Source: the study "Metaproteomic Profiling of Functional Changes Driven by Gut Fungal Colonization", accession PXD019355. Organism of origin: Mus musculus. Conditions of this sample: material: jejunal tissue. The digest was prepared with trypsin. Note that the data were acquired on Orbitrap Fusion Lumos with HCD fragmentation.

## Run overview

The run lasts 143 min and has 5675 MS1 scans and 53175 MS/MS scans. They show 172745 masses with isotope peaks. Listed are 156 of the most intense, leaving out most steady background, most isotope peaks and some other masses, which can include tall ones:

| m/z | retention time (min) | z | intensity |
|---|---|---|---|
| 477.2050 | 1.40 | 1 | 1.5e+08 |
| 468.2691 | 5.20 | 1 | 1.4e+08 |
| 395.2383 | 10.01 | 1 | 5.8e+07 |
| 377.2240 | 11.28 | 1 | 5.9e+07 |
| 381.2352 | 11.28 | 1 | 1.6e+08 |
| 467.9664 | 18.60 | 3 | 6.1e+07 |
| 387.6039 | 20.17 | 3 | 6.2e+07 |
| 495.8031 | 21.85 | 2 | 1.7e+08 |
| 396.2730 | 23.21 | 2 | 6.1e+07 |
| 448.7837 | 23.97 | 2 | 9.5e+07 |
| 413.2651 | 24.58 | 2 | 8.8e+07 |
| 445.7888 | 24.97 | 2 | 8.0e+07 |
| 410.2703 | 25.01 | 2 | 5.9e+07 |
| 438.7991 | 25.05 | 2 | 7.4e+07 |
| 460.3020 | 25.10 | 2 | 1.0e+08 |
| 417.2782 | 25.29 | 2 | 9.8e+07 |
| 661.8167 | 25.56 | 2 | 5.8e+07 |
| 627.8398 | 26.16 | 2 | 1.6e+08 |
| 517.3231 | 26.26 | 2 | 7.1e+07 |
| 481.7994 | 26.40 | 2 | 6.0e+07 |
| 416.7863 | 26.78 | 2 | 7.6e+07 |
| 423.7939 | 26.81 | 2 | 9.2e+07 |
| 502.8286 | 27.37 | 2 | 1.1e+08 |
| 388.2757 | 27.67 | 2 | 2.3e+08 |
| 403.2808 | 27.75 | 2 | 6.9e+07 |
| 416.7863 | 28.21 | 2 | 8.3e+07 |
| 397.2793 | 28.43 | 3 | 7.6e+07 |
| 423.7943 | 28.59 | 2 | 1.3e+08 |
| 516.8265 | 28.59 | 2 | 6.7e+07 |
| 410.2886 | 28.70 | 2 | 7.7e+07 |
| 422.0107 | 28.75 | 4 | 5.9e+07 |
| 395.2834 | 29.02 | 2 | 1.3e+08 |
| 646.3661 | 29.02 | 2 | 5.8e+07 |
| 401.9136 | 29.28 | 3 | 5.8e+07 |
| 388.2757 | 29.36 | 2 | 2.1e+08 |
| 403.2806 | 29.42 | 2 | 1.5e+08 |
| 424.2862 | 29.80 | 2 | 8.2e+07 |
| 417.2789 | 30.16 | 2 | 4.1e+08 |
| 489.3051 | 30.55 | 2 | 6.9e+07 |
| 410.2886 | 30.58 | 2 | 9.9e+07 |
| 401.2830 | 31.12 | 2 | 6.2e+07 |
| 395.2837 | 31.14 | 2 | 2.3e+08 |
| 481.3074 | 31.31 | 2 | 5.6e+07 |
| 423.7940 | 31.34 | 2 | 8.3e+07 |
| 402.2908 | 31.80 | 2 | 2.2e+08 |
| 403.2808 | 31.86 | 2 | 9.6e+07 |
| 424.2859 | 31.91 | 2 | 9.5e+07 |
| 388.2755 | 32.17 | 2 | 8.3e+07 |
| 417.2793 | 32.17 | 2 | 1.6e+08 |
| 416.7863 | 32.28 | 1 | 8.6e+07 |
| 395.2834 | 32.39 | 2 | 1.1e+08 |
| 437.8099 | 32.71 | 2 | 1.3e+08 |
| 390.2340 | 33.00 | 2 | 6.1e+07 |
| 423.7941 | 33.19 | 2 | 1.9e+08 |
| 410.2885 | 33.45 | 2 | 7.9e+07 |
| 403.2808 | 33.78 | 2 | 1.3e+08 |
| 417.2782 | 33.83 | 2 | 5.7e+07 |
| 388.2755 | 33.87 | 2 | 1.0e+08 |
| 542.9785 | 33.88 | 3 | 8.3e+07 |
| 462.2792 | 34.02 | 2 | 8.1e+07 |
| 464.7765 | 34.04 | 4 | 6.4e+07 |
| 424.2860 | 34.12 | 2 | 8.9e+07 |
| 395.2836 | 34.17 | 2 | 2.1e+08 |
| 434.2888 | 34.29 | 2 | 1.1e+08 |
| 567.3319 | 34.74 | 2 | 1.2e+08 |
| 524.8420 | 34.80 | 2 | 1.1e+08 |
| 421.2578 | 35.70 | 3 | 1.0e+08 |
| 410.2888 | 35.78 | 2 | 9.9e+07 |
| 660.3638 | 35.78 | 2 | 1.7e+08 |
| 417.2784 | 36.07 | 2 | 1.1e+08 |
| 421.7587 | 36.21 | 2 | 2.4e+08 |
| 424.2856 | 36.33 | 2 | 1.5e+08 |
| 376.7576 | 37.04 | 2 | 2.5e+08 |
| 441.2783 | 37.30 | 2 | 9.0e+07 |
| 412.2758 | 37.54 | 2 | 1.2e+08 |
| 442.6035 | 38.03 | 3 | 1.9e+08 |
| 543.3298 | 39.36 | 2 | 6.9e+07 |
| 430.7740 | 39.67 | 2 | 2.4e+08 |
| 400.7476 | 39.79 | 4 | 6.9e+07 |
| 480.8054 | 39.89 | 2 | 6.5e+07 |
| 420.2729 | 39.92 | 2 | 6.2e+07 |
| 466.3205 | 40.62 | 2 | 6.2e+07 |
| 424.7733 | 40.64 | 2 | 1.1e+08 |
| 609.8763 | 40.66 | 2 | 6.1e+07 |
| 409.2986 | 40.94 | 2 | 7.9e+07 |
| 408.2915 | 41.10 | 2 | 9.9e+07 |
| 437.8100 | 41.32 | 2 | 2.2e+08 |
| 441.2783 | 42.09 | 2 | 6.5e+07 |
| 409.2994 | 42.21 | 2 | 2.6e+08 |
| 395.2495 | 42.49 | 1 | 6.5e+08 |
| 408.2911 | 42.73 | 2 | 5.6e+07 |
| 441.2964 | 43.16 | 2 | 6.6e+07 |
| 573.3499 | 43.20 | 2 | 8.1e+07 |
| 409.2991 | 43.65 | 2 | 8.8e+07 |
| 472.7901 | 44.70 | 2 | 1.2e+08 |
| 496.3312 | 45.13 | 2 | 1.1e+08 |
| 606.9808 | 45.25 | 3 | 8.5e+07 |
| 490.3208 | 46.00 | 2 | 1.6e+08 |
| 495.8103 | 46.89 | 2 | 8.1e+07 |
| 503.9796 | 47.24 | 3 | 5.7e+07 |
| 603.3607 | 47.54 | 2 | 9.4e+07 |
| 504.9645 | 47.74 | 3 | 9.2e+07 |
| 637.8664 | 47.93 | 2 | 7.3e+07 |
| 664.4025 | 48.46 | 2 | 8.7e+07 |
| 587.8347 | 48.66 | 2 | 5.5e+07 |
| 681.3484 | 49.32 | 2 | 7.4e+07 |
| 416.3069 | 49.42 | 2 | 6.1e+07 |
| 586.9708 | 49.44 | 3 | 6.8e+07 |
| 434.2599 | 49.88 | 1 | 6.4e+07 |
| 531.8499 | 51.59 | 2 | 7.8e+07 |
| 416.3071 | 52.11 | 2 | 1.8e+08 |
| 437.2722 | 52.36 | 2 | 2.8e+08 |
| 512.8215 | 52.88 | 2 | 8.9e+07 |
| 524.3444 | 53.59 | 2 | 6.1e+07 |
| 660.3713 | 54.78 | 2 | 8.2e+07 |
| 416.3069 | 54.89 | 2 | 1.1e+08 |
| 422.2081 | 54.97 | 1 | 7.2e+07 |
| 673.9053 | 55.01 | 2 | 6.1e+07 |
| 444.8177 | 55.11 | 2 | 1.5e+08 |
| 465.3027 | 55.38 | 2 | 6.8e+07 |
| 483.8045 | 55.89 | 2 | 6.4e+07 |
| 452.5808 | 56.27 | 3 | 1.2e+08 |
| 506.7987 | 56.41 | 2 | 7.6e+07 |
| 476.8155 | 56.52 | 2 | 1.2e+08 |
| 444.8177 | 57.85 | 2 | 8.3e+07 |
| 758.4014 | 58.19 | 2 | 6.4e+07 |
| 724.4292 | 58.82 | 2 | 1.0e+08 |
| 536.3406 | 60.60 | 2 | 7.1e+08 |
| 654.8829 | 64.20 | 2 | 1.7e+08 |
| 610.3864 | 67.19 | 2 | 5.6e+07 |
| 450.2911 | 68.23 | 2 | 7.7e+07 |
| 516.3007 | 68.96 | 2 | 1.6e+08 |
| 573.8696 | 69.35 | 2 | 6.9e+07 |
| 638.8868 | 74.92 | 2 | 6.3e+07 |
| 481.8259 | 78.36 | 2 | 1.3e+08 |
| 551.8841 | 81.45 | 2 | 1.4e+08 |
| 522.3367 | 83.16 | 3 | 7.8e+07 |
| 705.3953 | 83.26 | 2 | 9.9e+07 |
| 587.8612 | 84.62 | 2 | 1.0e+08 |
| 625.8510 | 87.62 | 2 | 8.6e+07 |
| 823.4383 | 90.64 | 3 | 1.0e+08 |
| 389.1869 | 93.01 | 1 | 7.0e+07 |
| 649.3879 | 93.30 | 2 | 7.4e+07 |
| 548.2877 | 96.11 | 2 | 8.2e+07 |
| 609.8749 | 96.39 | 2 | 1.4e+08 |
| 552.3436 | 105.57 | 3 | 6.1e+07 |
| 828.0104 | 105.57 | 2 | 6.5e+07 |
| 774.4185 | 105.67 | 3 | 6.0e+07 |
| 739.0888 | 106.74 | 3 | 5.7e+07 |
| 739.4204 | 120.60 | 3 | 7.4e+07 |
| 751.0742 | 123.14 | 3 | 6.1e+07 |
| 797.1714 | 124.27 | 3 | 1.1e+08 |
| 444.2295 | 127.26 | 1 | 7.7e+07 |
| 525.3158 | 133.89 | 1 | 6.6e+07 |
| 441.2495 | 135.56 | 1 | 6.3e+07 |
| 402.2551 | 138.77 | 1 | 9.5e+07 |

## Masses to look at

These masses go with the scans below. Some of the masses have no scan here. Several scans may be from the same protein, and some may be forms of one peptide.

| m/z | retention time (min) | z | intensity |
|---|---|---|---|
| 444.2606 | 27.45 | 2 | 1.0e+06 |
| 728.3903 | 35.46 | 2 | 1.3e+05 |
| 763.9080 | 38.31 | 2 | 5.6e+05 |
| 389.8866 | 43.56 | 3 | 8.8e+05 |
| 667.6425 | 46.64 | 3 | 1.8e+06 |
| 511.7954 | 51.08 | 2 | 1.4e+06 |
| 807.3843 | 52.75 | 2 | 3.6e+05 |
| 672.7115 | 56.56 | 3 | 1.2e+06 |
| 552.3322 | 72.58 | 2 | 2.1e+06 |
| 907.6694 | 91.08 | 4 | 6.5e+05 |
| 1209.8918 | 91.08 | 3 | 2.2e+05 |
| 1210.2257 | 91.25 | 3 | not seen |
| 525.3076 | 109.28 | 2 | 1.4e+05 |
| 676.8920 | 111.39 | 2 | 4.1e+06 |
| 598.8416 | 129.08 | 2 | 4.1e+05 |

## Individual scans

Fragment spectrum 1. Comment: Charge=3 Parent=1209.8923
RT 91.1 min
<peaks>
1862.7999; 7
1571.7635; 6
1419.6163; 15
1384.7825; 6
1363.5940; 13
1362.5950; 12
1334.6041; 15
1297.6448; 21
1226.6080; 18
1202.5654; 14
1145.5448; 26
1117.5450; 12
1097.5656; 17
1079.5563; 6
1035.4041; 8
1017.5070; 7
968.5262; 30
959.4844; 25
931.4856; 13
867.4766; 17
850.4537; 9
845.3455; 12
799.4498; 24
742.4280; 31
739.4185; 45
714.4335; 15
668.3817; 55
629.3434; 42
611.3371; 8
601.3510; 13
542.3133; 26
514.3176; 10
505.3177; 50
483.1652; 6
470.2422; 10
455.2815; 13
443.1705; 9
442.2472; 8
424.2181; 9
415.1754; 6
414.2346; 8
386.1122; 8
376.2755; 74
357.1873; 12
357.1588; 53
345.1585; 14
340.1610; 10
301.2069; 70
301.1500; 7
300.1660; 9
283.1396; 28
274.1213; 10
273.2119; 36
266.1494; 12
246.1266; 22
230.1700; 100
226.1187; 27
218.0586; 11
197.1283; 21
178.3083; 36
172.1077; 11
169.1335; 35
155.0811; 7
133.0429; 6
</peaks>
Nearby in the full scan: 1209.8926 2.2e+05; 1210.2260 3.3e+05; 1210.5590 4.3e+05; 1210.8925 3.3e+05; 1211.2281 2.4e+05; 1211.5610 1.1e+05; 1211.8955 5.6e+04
Potential peptides:
1) (+229.16)-APGSSLGC(+57.02)GEGC(+57.02)GPQGC(+57.02)PVC(+57.02)LAEETQAYEK(+229.16) (secure)
From: Mucin-2 (Fcgbp, E9Q9C6)
What each peak is: whole tag = 230.1700, y1 = 376.2755, b1 = 301.2069, y3 = 668.3817, int. C(+57.02)PV = 357.1588, y2 = 505.3177, y4 = 739.4185, b5 = 629.3434, a1 = 273.2119, int. PV-CO = 169.1335, b6 = 742.4280, y6 = 968.5262, int. GPQ = 283.1396, int. PQ = 226.1187, b10 = 1145.5448, b4 = 542.3133, b8 = 959.4844, b7 = 799.4498, int. C(+57.02)L-CO = 246.1266, int. PV = 197.1283, y9 = 1297.6448, y8 = 1226.6080, y5 = 867.4766, y7 = 1097.5656, b13 = 1419.6163, a12 = 1334.6041, a6 = 714.4335, int. C(+57.02)LA = 345.1585, b11 = 1202.5654, b3 = 455.2815, b12 isotope = 1363.5940, a8 = 931.4856, a5 = 601.3510, b12 = 1362.5950, a10 = 1117.5450, int. GC(+57.02) = 218.0586, int. PVC(+57.02)L = 470.2422, int. C(+57.02)L = 274.1213, int. GPQG = 340.1610, a4 = 514.3176, y5-NH3 = 850.4537, int. C(+57.02)GPQ = 443.1705, b5-H2O = 611.3371, int. TQA = 301.1500, int. PG = 155.0811, y7-H2O = 1079.5563, immonium C(cam) = 133.0429

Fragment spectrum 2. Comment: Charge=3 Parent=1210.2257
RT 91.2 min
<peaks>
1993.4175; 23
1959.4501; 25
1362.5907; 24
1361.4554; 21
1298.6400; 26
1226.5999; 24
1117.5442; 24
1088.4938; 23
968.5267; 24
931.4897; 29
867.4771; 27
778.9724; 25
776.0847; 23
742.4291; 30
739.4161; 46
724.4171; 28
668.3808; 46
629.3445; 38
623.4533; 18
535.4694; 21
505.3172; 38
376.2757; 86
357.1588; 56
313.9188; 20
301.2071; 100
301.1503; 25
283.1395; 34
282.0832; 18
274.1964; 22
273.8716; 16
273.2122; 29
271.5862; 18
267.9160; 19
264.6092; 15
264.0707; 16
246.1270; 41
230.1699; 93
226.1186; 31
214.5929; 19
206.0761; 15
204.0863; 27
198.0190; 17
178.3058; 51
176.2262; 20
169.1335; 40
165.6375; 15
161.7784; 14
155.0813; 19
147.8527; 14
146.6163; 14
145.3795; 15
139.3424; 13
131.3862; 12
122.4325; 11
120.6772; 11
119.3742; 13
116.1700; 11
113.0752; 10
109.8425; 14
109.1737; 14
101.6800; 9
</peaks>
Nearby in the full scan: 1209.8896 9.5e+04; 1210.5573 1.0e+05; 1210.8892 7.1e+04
Potential peptides:
1) (+229.16)-APGSSLGC(+57.02)GEGC(+57.02)GPQGC(+57.02)PVC(+57.02)LAEETQAYEK(+229.16) with an M+1 precursor (probable)
From: Mucin-2 (Fcgbp, E9Q9C6)
What each peak is: b1 = 301.2071, whole tag = 230.1699, y1 = 376.2757, int. C(+57.02)PV = 357.1588, y4 = 739.4161, y3 = 668.3808, y2 = 505.3172, b5 = 629.3445, int. GPQ = 283.1395, b6 = 742.4291, a1 = 273.2122, b6-H2O = 724.4171, y5 = 867.4771, int. TQA = 301.1503, b12 = 1362.5907, y6 = 968.5267, y8 = 1226.5999

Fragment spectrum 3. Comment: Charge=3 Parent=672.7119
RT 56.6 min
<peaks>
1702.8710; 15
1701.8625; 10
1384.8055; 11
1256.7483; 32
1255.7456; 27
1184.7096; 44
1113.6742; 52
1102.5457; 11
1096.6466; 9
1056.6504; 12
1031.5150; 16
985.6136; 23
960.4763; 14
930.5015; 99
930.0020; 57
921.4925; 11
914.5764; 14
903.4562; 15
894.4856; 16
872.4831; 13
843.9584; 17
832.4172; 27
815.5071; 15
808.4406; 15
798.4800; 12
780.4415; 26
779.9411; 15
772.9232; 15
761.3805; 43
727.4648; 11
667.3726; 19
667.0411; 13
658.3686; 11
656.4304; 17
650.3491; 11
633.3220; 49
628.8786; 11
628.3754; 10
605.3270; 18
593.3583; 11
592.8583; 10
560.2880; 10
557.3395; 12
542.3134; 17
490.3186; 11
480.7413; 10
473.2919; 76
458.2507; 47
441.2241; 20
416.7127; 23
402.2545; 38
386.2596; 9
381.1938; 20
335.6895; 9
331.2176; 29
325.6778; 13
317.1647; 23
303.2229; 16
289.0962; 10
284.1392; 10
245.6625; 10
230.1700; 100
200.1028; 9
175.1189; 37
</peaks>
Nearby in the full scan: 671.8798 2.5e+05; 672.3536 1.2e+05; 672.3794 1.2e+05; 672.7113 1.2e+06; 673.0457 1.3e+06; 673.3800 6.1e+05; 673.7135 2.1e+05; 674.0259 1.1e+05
Potential peptides:
1) (+229.16)-TAAC(+57.02)QAAGAAVK(+229.16)PWR (secure)
From: Mucin-2 (Fcgbp, E9Q9C6)
What each peak is: whole tag = 230.1700, b3 = 473.2919, y8 = 1113.6742, b4 = 633.3220, y3 = 458.2507, y9 = 1184.7096, b5 = 761.3805, b2 = 402.2545, y1 = 175.1189, y10 isotope = 1256.7483, b1 = 331.2176, b6 = 832.4172, y10 = 1255.7456, b12++ isotope = 780.4415, y6 = 985.6136, y3-NH3 = 441.2241, precursor-NH3+++ isotope = 667.3726, a4 = 605.3270, a1 = 303.2229, b9 = 1031.5150, b12++ = 779.9411, y4 = 815.5071, b7 = 903.4562, b8 = 960.4763, y5 = 914.5764, precursor-NH3+++ = 667.0411, y7 = 1056.6504, y8++ = 557.3395, y4-NH3 = 798.4800, b10 = 1102.5457, y10++ isotope = 628.8786, y9++ isotope = 593.3583, int. PW = 284.1392, y10++ = 628.3754, int. C(+57.02)Q = 289.0962, y9++ = 592.8583, y8-NH3 = 1096.6466, int. QA = 200.1028

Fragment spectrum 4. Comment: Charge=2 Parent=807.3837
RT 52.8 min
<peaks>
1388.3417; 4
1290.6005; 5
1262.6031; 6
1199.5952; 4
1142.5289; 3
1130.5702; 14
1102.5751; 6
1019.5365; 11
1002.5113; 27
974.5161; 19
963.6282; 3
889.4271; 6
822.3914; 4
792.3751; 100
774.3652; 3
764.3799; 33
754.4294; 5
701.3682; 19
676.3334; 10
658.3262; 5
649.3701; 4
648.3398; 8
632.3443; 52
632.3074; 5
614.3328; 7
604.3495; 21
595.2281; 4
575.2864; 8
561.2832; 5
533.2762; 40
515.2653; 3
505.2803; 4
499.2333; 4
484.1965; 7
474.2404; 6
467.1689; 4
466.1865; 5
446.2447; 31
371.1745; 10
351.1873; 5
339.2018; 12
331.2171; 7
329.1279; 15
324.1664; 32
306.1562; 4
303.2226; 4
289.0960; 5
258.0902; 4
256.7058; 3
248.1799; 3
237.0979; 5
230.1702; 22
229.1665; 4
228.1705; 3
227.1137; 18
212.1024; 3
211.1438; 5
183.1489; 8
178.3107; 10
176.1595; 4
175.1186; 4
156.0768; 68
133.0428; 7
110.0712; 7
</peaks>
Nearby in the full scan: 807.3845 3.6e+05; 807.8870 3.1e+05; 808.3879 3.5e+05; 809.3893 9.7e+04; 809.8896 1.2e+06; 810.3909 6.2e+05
Potential peptides:
1) (+229.16)-TDSVC(+57.02)PLQC(+57.02)PAH (secure)
From: Mucin-2 (Fcgbp, E9Q9C6)
What each peak is: b5 = 792.3751, y1 = 156.0768, b4 = 632.3443, b3 = 533.2762, a5 = 764.3799, y3 = 324.1664, b2 = 446.2447, b7 = 1002.5113, whole tag = 230.1702, a4 = 604.3495, a7 = 974.5161, y2 = 227.1137, int. C(+57.02)PA = 329.1279, b8 = 1130.5702, int. PLQ = 339.2018, int. C(+57.02)PL = 371.1745, int. PL-CO = 183.1489, b4-H2O = 614.3328, immonium H = 110.0712, y4 = 484.1965, immonium C(cam) = 133.0428, b1 = 331.2171, a8 = 1102.5751, a9 = 1262.6031, b6 = 889.4271, b9 = 1290.6005, int. QC(+57.02) = 289.0960, y4-H2O = 466.1865, int. PL = 211.1438, y7 = 822.3914, y3-H2O = 306.1562, int. C(+57.02)P = 258.0902, int. C(+57.02)PLQ = 499.2333, y5-NH3 = 595.2281, a1 = 303.2226, a3 = 505.2803, b5-H2O = 774.3652, b3-H2O = 515.2653

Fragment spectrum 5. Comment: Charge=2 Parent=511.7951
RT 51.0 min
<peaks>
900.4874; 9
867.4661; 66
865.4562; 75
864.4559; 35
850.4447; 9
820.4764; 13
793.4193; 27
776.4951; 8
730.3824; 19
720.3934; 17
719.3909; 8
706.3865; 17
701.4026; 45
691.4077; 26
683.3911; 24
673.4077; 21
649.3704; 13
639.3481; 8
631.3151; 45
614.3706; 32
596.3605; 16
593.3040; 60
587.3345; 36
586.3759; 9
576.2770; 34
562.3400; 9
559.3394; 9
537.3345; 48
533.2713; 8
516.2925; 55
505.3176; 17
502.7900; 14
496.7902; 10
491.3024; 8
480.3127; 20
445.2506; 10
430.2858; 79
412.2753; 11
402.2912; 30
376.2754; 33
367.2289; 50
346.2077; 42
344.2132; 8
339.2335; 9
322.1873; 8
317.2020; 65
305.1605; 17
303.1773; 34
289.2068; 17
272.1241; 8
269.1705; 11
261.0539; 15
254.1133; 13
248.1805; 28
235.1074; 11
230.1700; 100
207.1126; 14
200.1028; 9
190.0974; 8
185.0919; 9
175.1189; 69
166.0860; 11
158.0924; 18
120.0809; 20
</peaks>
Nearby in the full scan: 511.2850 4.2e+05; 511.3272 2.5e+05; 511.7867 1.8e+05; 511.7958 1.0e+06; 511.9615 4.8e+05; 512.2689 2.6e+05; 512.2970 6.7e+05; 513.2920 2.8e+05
Potential peptides:
1) (+229.16)-SIPSSFR (probable)
From: Mucin-2 (Fcgbp, E9Q9C6)
What each peak is: whole tag = 230.1700, b2 = 430.2858, y1 = 175.1189, b1 = 317.2020, y5 = 593.3040, b5 = 701.4026, y5-NH3 = 576.2770, b4 = 614.3706, a2 = 402.2912, b5-H2O = 683.3911, a5 = 673.4077, immonium F = 120.0809, y1-NH3 = 158.0924, y2-NH3 = 305.1605, a1 = 289.2068, y6 = 706.3865, b4-H2O = 596.3605, precursor-H2O++ = 502.7900, int. PSS-H2O = 254.1133, b2-H2O = 412.2753, a4 = 586.3759, int. PSS = 272.1241, y2 = 322.1873

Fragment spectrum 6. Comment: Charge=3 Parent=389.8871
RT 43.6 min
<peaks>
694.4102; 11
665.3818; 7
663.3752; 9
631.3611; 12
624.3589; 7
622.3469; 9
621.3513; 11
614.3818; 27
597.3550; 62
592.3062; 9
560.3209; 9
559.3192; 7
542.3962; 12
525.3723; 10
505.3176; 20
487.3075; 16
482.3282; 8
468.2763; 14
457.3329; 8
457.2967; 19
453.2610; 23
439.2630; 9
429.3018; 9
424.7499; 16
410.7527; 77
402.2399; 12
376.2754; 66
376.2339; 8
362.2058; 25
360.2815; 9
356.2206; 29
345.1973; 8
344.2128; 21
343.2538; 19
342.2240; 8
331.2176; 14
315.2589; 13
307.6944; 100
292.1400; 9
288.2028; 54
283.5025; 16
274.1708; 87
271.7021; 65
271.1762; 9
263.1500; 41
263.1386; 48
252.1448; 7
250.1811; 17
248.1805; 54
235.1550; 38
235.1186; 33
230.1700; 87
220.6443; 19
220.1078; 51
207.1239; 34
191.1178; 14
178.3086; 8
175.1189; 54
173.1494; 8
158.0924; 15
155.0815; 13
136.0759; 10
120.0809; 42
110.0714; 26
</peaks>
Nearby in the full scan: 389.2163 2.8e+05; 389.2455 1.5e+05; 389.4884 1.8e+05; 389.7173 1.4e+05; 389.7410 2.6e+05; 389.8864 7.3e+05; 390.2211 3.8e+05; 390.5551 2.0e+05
Potential peptides:
1) (+229.16)-IRDPHGPF (secure)
From: Mucin-2 (Fcgbp, E9Q9C6)
What each peak is: b3++ = 307.6944, whole tag = 230.1700, b3-NH3 = 597.3550, y2 = 263.1386, immonium F = 120.0809, b4++ = 356.2206, b3 = 614.3818, immonium H = 110.0714, b6++ = 453.2610, b1 = 343.2538, b2++ = 250.1811, b5++ = 424.7499, a1 = 315.2589, b4-NH3 = 694.4102, int. PHG = 292.1400, b2-NH3 = 482.3282

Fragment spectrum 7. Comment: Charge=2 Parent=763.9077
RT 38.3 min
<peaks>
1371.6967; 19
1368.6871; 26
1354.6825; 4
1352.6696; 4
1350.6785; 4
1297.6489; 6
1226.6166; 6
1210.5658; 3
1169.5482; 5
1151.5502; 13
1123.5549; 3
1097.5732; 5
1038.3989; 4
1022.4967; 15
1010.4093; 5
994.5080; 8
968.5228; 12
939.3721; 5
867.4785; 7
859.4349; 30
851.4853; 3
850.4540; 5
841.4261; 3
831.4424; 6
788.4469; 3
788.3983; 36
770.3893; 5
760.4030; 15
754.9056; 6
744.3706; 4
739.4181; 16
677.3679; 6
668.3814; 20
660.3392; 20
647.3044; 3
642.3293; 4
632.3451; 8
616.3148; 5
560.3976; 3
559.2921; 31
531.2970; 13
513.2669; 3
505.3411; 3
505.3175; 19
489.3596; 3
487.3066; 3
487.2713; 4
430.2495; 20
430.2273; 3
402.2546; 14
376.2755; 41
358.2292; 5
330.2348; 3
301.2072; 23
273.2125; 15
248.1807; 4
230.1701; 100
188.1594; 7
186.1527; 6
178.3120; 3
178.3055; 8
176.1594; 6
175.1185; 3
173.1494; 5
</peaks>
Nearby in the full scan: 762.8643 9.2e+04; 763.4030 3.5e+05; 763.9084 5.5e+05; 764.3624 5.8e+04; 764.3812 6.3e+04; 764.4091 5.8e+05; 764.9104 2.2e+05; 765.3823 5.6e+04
Relative to scan 1, the neutral mass is about 2100.85 Da lighter. Recurring here: scan 1's y1, y2, y3, y4, y5, y6, y7 and y8.
Potential peptides:
1) (+229.16)-AEETQAYEK(+229.16) (secure)
From: Mucin-2 (Fcgbp, E9Q9C6)
What each peak is: whole tag = 230.1701, y1 = 376.2755, b5 = 788.3983, b3 = 559.2921, b6 = 859.4349, b1 = 301.2072, b2 = 430.2495, y3 = 668.3814, b4 = 660.3392, y2 = 505.3175, y4 = 739.4181, a5 = 760.4030, b7 = 1022.4967, a1 = 273.2125, a2 = 402.2546, b8 = 1151.5502, a3 = 531.2970, y6 = 968.5228, a4 = 632.3451, a7 = 994.5080, y5 = 867.4785, y8 = 1226.6166, precursor-H2O++ = 754.9056, a6 = 831.4424, b5-H2O = 770.3893, y5-NH3 = 850.4540, y7 = 1097.5732, b4-H2O = 642.3293, y2-H2O = 487.3066, b6-H2O = 841.4261

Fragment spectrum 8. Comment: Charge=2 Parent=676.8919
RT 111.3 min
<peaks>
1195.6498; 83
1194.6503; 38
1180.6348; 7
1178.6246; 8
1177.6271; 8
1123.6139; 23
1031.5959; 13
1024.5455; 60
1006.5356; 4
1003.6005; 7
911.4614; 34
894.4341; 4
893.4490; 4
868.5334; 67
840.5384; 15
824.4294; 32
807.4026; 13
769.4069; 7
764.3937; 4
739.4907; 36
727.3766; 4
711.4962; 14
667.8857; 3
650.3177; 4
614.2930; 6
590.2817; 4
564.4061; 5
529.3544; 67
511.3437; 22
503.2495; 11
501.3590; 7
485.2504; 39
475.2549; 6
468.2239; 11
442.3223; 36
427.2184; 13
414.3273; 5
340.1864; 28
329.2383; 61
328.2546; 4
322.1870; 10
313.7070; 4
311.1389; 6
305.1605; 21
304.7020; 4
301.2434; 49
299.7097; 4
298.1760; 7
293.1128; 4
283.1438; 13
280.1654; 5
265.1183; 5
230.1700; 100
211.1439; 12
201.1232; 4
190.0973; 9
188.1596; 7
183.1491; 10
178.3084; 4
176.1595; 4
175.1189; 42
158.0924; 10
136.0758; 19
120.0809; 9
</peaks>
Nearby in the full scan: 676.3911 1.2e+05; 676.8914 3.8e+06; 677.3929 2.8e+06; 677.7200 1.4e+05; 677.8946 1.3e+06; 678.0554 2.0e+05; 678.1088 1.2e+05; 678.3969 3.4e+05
Potential peptides:
1) (+229.16)-VLSPLEYFR (secure)
From: Mucin-2 (Fcgbp, E9Q9C6)
What each peak is: whole tag = 230.1700, b3 = 529.3544, b6 = 868.5334, b1 = 329.2383, y8 = 1024.5455, a1 = 301.2434, y1 = 175.1189, y3 = 485.2504, b5 = 739.4907, b2 = 442.3223, y7 = 911.4614, y6 = 824.4294, int. PLE = 340.1864, b3-H2O = 511.3437, y2-NH3 = 305.1605, immonium Y = 136.0758, a6 = 840.5384, a5 = 711.4962, y6-NH3 = 807.4026, b7 = 1031.5959, int. SPLE = 427.2184, int. YF-CO = 283.1438, int. PL = 211.1439, int. PLEY = 503.2495, y3-NH3 = 468.2239, int. PL-CO = 183.1491, y2 = 322.1870, y1-NH3 = 158.0924, immonium F = 120.0809, int. LSP = 298.1760, a3 = 501.3590, a7 = 1003.6005, int. YF = 311.1389, y4 = 614.2930, a2 = 414.3273, int. LSP-H2O = 280.1654, int. EY-CO = 265.1183, y7-NH3 = 894.4341, int. EY = 293.1128, y8-H2O = 1006.5356, y7-H2O = 893.4490, y5 = 727.3766, int. LS = 201.1232, int. PLEYF = 650.3177, precursor-H2O++ = 667.8857

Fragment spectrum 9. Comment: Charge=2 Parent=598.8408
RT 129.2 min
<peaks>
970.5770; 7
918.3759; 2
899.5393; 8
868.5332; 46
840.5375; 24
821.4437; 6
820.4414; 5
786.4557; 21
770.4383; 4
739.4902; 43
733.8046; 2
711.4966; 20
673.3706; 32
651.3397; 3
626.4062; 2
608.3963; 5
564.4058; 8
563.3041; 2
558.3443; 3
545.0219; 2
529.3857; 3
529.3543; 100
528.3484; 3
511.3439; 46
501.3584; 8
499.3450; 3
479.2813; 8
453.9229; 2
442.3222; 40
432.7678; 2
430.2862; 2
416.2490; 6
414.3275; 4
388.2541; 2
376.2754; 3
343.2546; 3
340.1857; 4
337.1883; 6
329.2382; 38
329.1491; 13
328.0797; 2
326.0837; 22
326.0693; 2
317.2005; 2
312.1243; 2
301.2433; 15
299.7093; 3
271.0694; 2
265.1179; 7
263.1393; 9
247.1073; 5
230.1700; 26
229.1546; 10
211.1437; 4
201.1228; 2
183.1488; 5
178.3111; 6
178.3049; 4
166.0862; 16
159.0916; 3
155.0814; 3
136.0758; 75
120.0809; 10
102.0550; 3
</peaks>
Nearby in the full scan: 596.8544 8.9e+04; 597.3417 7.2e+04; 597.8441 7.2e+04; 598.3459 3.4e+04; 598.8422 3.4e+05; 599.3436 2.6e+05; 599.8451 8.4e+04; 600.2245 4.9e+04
Compared with scan 8, this peptide measures about 156.10 Da lighter. Recurring here: that scan's b1, b2, b3, b5 and b6. Moved by the same mass: that scan's y2 to 166.0862 (y1 here), y3 to 329.1491 (y2 here).
Potential peptides:
1) (+229.16)-VLSPLEYF (secure)
From: Mucin-2 (Fcgbp, E9Q9C6)
What each peak is: b3 = 529.3543, immonium Y = 136.0758, b6 = 868.5332, b3-H2O = 511.3439, b5 = 739.4902, b2 = 442.3222, b1 = 329.2382, whole tag = 230.1700, a6 = 840.5375, a5 = 711.4966, y1 = 166.0862, a1 = 301.2433, y2 = 329.1491, immonium F = 120.0809, a3 = 501.3584, int. PL-CO = 183.1488, b4-H2O = 608.3963, int. PLE = 340.1857, a2 = 414.3275, int. PL = 211.1437, immonium E = 102.0550, b4 = 626.4062, int. LS = 201.1228

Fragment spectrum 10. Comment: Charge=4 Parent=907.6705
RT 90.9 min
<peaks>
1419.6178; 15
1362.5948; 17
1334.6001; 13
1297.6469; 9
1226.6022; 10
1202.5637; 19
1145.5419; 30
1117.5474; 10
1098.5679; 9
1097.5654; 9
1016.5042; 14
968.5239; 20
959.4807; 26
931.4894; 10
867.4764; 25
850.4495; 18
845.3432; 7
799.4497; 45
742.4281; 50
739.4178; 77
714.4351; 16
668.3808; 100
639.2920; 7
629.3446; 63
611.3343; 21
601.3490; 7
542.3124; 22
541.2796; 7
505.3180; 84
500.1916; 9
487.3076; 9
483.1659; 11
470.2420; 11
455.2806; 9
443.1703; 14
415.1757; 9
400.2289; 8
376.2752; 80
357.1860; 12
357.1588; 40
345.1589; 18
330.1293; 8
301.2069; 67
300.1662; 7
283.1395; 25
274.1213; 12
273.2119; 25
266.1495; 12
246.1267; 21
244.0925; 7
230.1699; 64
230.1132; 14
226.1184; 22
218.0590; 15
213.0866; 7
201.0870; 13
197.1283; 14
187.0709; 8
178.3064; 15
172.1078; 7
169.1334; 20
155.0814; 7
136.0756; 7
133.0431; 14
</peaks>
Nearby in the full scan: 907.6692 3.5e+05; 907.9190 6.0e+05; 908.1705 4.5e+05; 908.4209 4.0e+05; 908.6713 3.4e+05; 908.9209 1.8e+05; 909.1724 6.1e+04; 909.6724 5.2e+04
The same neutral mass as scan 1, in a different charge state and at about the same time. Recurring here: scan 1's y2, y3, y4, y5, y6, y7, y8 and y9.
Potential peptides:
1) (+229.16)-APGSSLGC(+57.02)GEGC(+57.02)GPQGC(+57.02)PVC(+57.02)LAEETQAYEK(+229.16) (secure)
From: Mucin-2 (Fcgbp, E9Q9C6)
What each peak is: y3 = 668.3808, y2 = 505.3180, y1 = 376.2752, y4 = 739.4178, b1 = 301.2069, whole tag = 230.1699, b5 = 629.3446, b6 = 742.4281, b7 = 799.4497, int. C(+57.02)PV = 357.1588, b10 = 1145.5419, b8 = 959.4807, int. GPQ = 283.1395, y5 = 867.4764, a1 = 273.2119, b4 = 542.3124, int. PQ = 226.1184, b5-H2O = 611.3343, int. C(+57.02)L-CO = 246.1267, int. PV-CO = 169.1334, y6 = 968.5239, b11 = 1202.5637, int. C(+57.02)LA = 345.1589, y5-NH3 = 850.4495, b12 = 1362.5948, a6 = 714.4351, b13 = 1419.6178, int. GC(+57.02) = 218.0590, immonium C(cam) = 133.0431, int. TQ = 230.1132, b9 = 1016.5042, int. C(+57.02)GPQ = 443.1703, int. PV = 197.1283, a12 = 1334.6001, int. AE = 201.0870, int. C(+57.02)L = 274.1213, int. PVC(+57.02)L = 470.2420, a8 = 931.4894, y8 = 1226.6022, a10 = 1117.5474, y7 isotope = 1098.5679, b3 = 455.2806, y2-H2O = 487.3076, y7 = 1097.5654, y9 = 1297.6469, int. GE = 187.0709, int. AEE = 330.1293, int. PVC(+57.02)LA = 541.2796, a5 = 601.3490, int. PG = 155.0814, int. PQGC(+57.02)PV = 639.2920, int. GEG = 244.0925, immonium Y = 136.0756

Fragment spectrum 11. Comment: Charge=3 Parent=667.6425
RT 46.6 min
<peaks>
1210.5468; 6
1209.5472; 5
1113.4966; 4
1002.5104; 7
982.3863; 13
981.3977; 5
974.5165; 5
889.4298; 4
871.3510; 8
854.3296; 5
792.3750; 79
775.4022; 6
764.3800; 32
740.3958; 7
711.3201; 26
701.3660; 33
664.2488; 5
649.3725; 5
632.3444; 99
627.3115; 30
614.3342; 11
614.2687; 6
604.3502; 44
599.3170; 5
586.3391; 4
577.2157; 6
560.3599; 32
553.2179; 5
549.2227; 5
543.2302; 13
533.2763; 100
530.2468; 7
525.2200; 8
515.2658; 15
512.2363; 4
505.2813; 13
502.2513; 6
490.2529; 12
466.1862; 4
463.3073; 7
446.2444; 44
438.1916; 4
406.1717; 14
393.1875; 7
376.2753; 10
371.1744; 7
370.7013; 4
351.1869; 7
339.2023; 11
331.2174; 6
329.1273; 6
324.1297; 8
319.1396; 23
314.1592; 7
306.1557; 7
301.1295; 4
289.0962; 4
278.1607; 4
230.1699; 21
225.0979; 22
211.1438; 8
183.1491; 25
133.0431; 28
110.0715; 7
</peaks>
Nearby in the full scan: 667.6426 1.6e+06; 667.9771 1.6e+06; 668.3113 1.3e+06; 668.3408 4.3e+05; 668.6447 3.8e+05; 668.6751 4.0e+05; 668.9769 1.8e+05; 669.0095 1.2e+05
Against scan 4, this peptide measures about 387.15 Da heavier. Shared peaks include that scan's b1, b2, b3, b4, b5, b6 and b7. Shifted by that mass: that scan's y1 to 543.2302 (y4 here), y2 to 614.2687 (y5 here), y3 to 711.3201 (y6 here), y4 to 871.3510 (y7 here), y7 to 1209.5472 (y10 here).
Potential peptides:
1) (+229.16)-TDSVC(+57.02)PLQC(+57.02)PAHSHY (secure)
From: Mucin-2 (Fcgbp, E9Q9C6)
What each peak is: b3 = 533.2763, b4 = 632.3444, b5 = 792.3750, b2 = 446.2444, a4 = 604.3502, a5 = 764.3800, immonium C(cam) = 133.0431, y6 = 711.3201, int. PL-CO = 183.1491, y2 = 319.1396, int. HS = 225.0979, whole tag = 230.1699, b3-H2O = 515.2658, y3 = 406.1717, y8-NH3 = 982.3863, y4 = 543.2302, a3 = 505.2813, int. PLQ = 339.2023, b4-H2O = 614.3342, y4-H2O = 525.2200, int. PL = 211.1438, y7 = 871.3510, int. PAHSH = 530.2468, int. PAHS = 393.1875, b7 = 1002.5104, immonium H = 110.0715, int. C(+57.02)PL = 371.1744, int. PAH = 306.1557, y5 = 614.2687, int. C(+57.02)PA = 329.1273, y10 isotope = 1210.5468, b1 = 331.2174, a7 = 974.5165, y8-H2O = 981.3977, y10 = 1209.5472, b6 = 889.4298, int. C(+57.02)PAH = 466.1862, y2-H2O = 301.1295, int. QC(+57.02) = 289.0962

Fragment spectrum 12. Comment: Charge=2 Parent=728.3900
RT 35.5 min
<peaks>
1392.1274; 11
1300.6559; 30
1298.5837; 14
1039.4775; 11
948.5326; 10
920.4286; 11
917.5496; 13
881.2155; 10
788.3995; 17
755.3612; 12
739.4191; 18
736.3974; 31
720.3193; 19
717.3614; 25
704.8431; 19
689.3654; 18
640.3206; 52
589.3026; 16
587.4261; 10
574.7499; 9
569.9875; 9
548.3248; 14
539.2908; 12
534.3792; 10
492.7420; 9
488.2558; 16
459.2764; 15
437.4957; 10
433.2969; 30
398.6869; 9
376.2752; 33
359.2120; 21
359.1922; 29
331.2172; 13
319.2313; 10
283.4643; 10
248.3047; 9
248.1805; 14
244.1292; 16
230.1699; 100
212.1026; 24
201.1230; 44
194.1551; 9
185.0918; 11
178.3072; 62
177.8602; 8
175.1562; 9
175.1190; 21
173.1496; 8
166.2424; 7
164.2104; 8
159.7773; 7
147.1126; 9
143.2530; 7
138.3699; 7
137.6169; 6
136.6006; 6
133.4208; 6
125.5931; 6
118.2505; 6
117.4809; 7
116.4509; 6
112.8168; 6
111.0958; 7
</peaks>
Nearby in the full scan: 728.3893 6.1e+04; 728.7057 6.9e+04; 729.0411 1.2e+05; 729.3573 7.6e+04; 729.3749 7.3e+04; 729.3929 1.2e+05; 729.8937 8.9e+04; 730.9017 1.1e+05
Compared with scan 7, the neutral mass is about 71.04 Da lighter. Shared peaks include scan 7's y1 and y4. Moved by the same mass: that scan's b2 to 359.2120 (b1 here), b3 to 488.2558 (b2 here), b4 to 589.3026 (b3 here), b5 to 717.3614 (b4 here), b6 to 788.3995 (b5 here).
Potential peptides:
1) (+229.16)-EETQAYEK(+229.16) (secure)
From: Mucin-2 (Fcgbp, E9Q9C6)
What each peak is: whole tag = 230.1699, y1 = 376.2752, b4 = 717.3614, b1 = 359.2120, y4 = 739.4191, a4 = 689.3654, b5 = 788.3995, b3 = 589.3026, b2 = 488.2558, a1 = 331.2172

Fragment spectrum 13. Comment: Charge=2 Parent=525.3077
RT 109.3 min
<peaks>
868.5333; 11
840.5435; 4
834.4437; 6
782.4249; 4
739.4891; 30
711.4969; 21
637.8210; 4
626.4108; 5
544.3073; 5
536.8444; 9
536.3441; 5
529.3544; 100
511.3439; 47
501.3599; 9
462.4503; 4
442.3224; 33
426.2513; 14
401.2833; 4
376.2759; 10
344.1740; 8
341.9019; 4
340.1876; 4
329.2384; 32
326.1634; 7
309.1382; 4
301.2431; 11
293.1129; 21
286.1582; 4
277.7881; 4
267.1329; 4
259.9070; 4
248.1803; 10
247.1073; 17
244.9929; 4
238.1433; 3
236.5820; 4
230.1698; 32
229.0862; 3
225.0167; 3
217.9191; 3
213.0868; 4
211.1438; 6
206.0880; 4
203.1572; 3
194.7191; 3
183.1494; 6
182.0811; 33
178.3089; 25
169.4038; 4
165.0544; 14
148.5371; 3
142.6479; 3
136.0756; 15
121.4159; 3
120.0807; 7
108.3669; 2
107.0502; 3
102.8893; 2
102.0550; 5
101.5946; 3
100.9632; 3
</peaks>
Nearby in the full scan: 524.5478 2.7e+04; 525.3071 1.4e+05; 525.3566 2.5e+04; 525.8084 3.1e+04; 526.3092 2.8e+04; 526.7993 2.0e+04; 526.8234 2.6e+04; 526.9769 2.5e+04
Against scan 9, this peptide measures about 147.07 Da lighter. Recurring here: scan 9's b1, b2, b3, b4, b5 and b6. Shifted by that mass: that scan's y2 to 182.0811 (y1 here).
Potential peptides:
1) (+229.16)-VLSPLEY (secure)
From: Mucin-2 (Fcgbp, E9Q9C6)
What each peak is: b3 = 529.3544, b3-H2O = 511.3439, y1 = 182.0811, b2 = 442.3224, whole tag = 230.1698, b1 = 329.2384, b5 = 739.4891, y2-H2O = 293.1129, a5 = 711.4969, immonium Y = 136.0756, a1 = 301.2431, b6 = 868.5333, a3 = 501.3599, int. PL-CO = 183.1494, int. PL = 211.1438, immonium E = 102.0550, b4 = 626.4108, int. PLE = 340.1876, a6 = 840.5435

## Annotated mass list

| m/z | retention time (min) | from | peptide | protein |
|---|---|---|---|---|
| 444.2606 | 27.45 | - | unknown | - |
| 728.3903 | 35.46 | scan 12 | (+229.16)-EETQAYEK(+229.16) | Fcgbp |
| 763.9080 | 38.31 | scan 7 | (+229.16)-AEETQAYEK(+229.16) | Fcgbp |
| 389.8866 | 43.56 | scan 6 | (+229.16)-IRDPHGPF | Fcgbp |
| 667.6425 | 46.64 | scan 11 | (+229.16)-TDSVC(+57.02)PLQC(+57.02)PAHSHY | Fcgbp |
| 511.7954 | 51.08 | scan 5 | (+229.16)-SIPSSFR | Fcgbp |
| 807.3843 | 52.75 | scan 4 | (+229.16)-TDSVC(+57.02)PLQC(+57.02)PAH | Fcgbp |
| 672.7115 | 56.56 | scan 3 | (+229.16)-TAAC(+57.02)QAAGAAVK(+229.16)PWR | Fcgbp |
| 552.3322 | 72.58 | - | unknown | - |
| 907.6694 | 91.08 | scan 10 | (+229.16)-APGSSLGC(+57.02)GEGC(+57.02)GPQGC(+57.02)PVC(+57.02)LAEETQAYEK(+229.16) | Fcgbp |
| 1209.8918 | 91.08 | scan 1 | (+229.16)-APGSSLGC(+57.02)GEGC(+57.02)GPQGC(+57.02)PVC(+57.02)LAEETQAYEK(+229.16) | Fcgbp |
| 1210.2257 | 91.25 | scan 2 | (+229.16)-APGSSLGC(+57.02)GEGC(+57.02)GPQGC(+57.02)PVC(+57.02)LAEETQAYEK(+229.16) with an M+1 precursor | Fcgbp |
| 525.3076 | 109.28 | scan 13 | (+229.16)-VLSPLEY | Fcgbp |
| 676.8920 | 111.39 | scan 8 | (+229.16)-VLSPLEYFR | Fcgbp |
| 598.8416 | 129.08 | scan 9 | (+229.16)-VLSPLEYF | Fcgbp |

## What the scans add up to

- Scans 1, 2, 3, 4, 5, 6, 7, 8, 9, 10, 11, 12 and 13: 11 peptides of Mucin-2 (Fcgbp, E9Q9C6). These scans cover residues 2151-2157, 2195-2224, 2231-2238, 2244-2252 and 2276-2305 of its 2583 residues.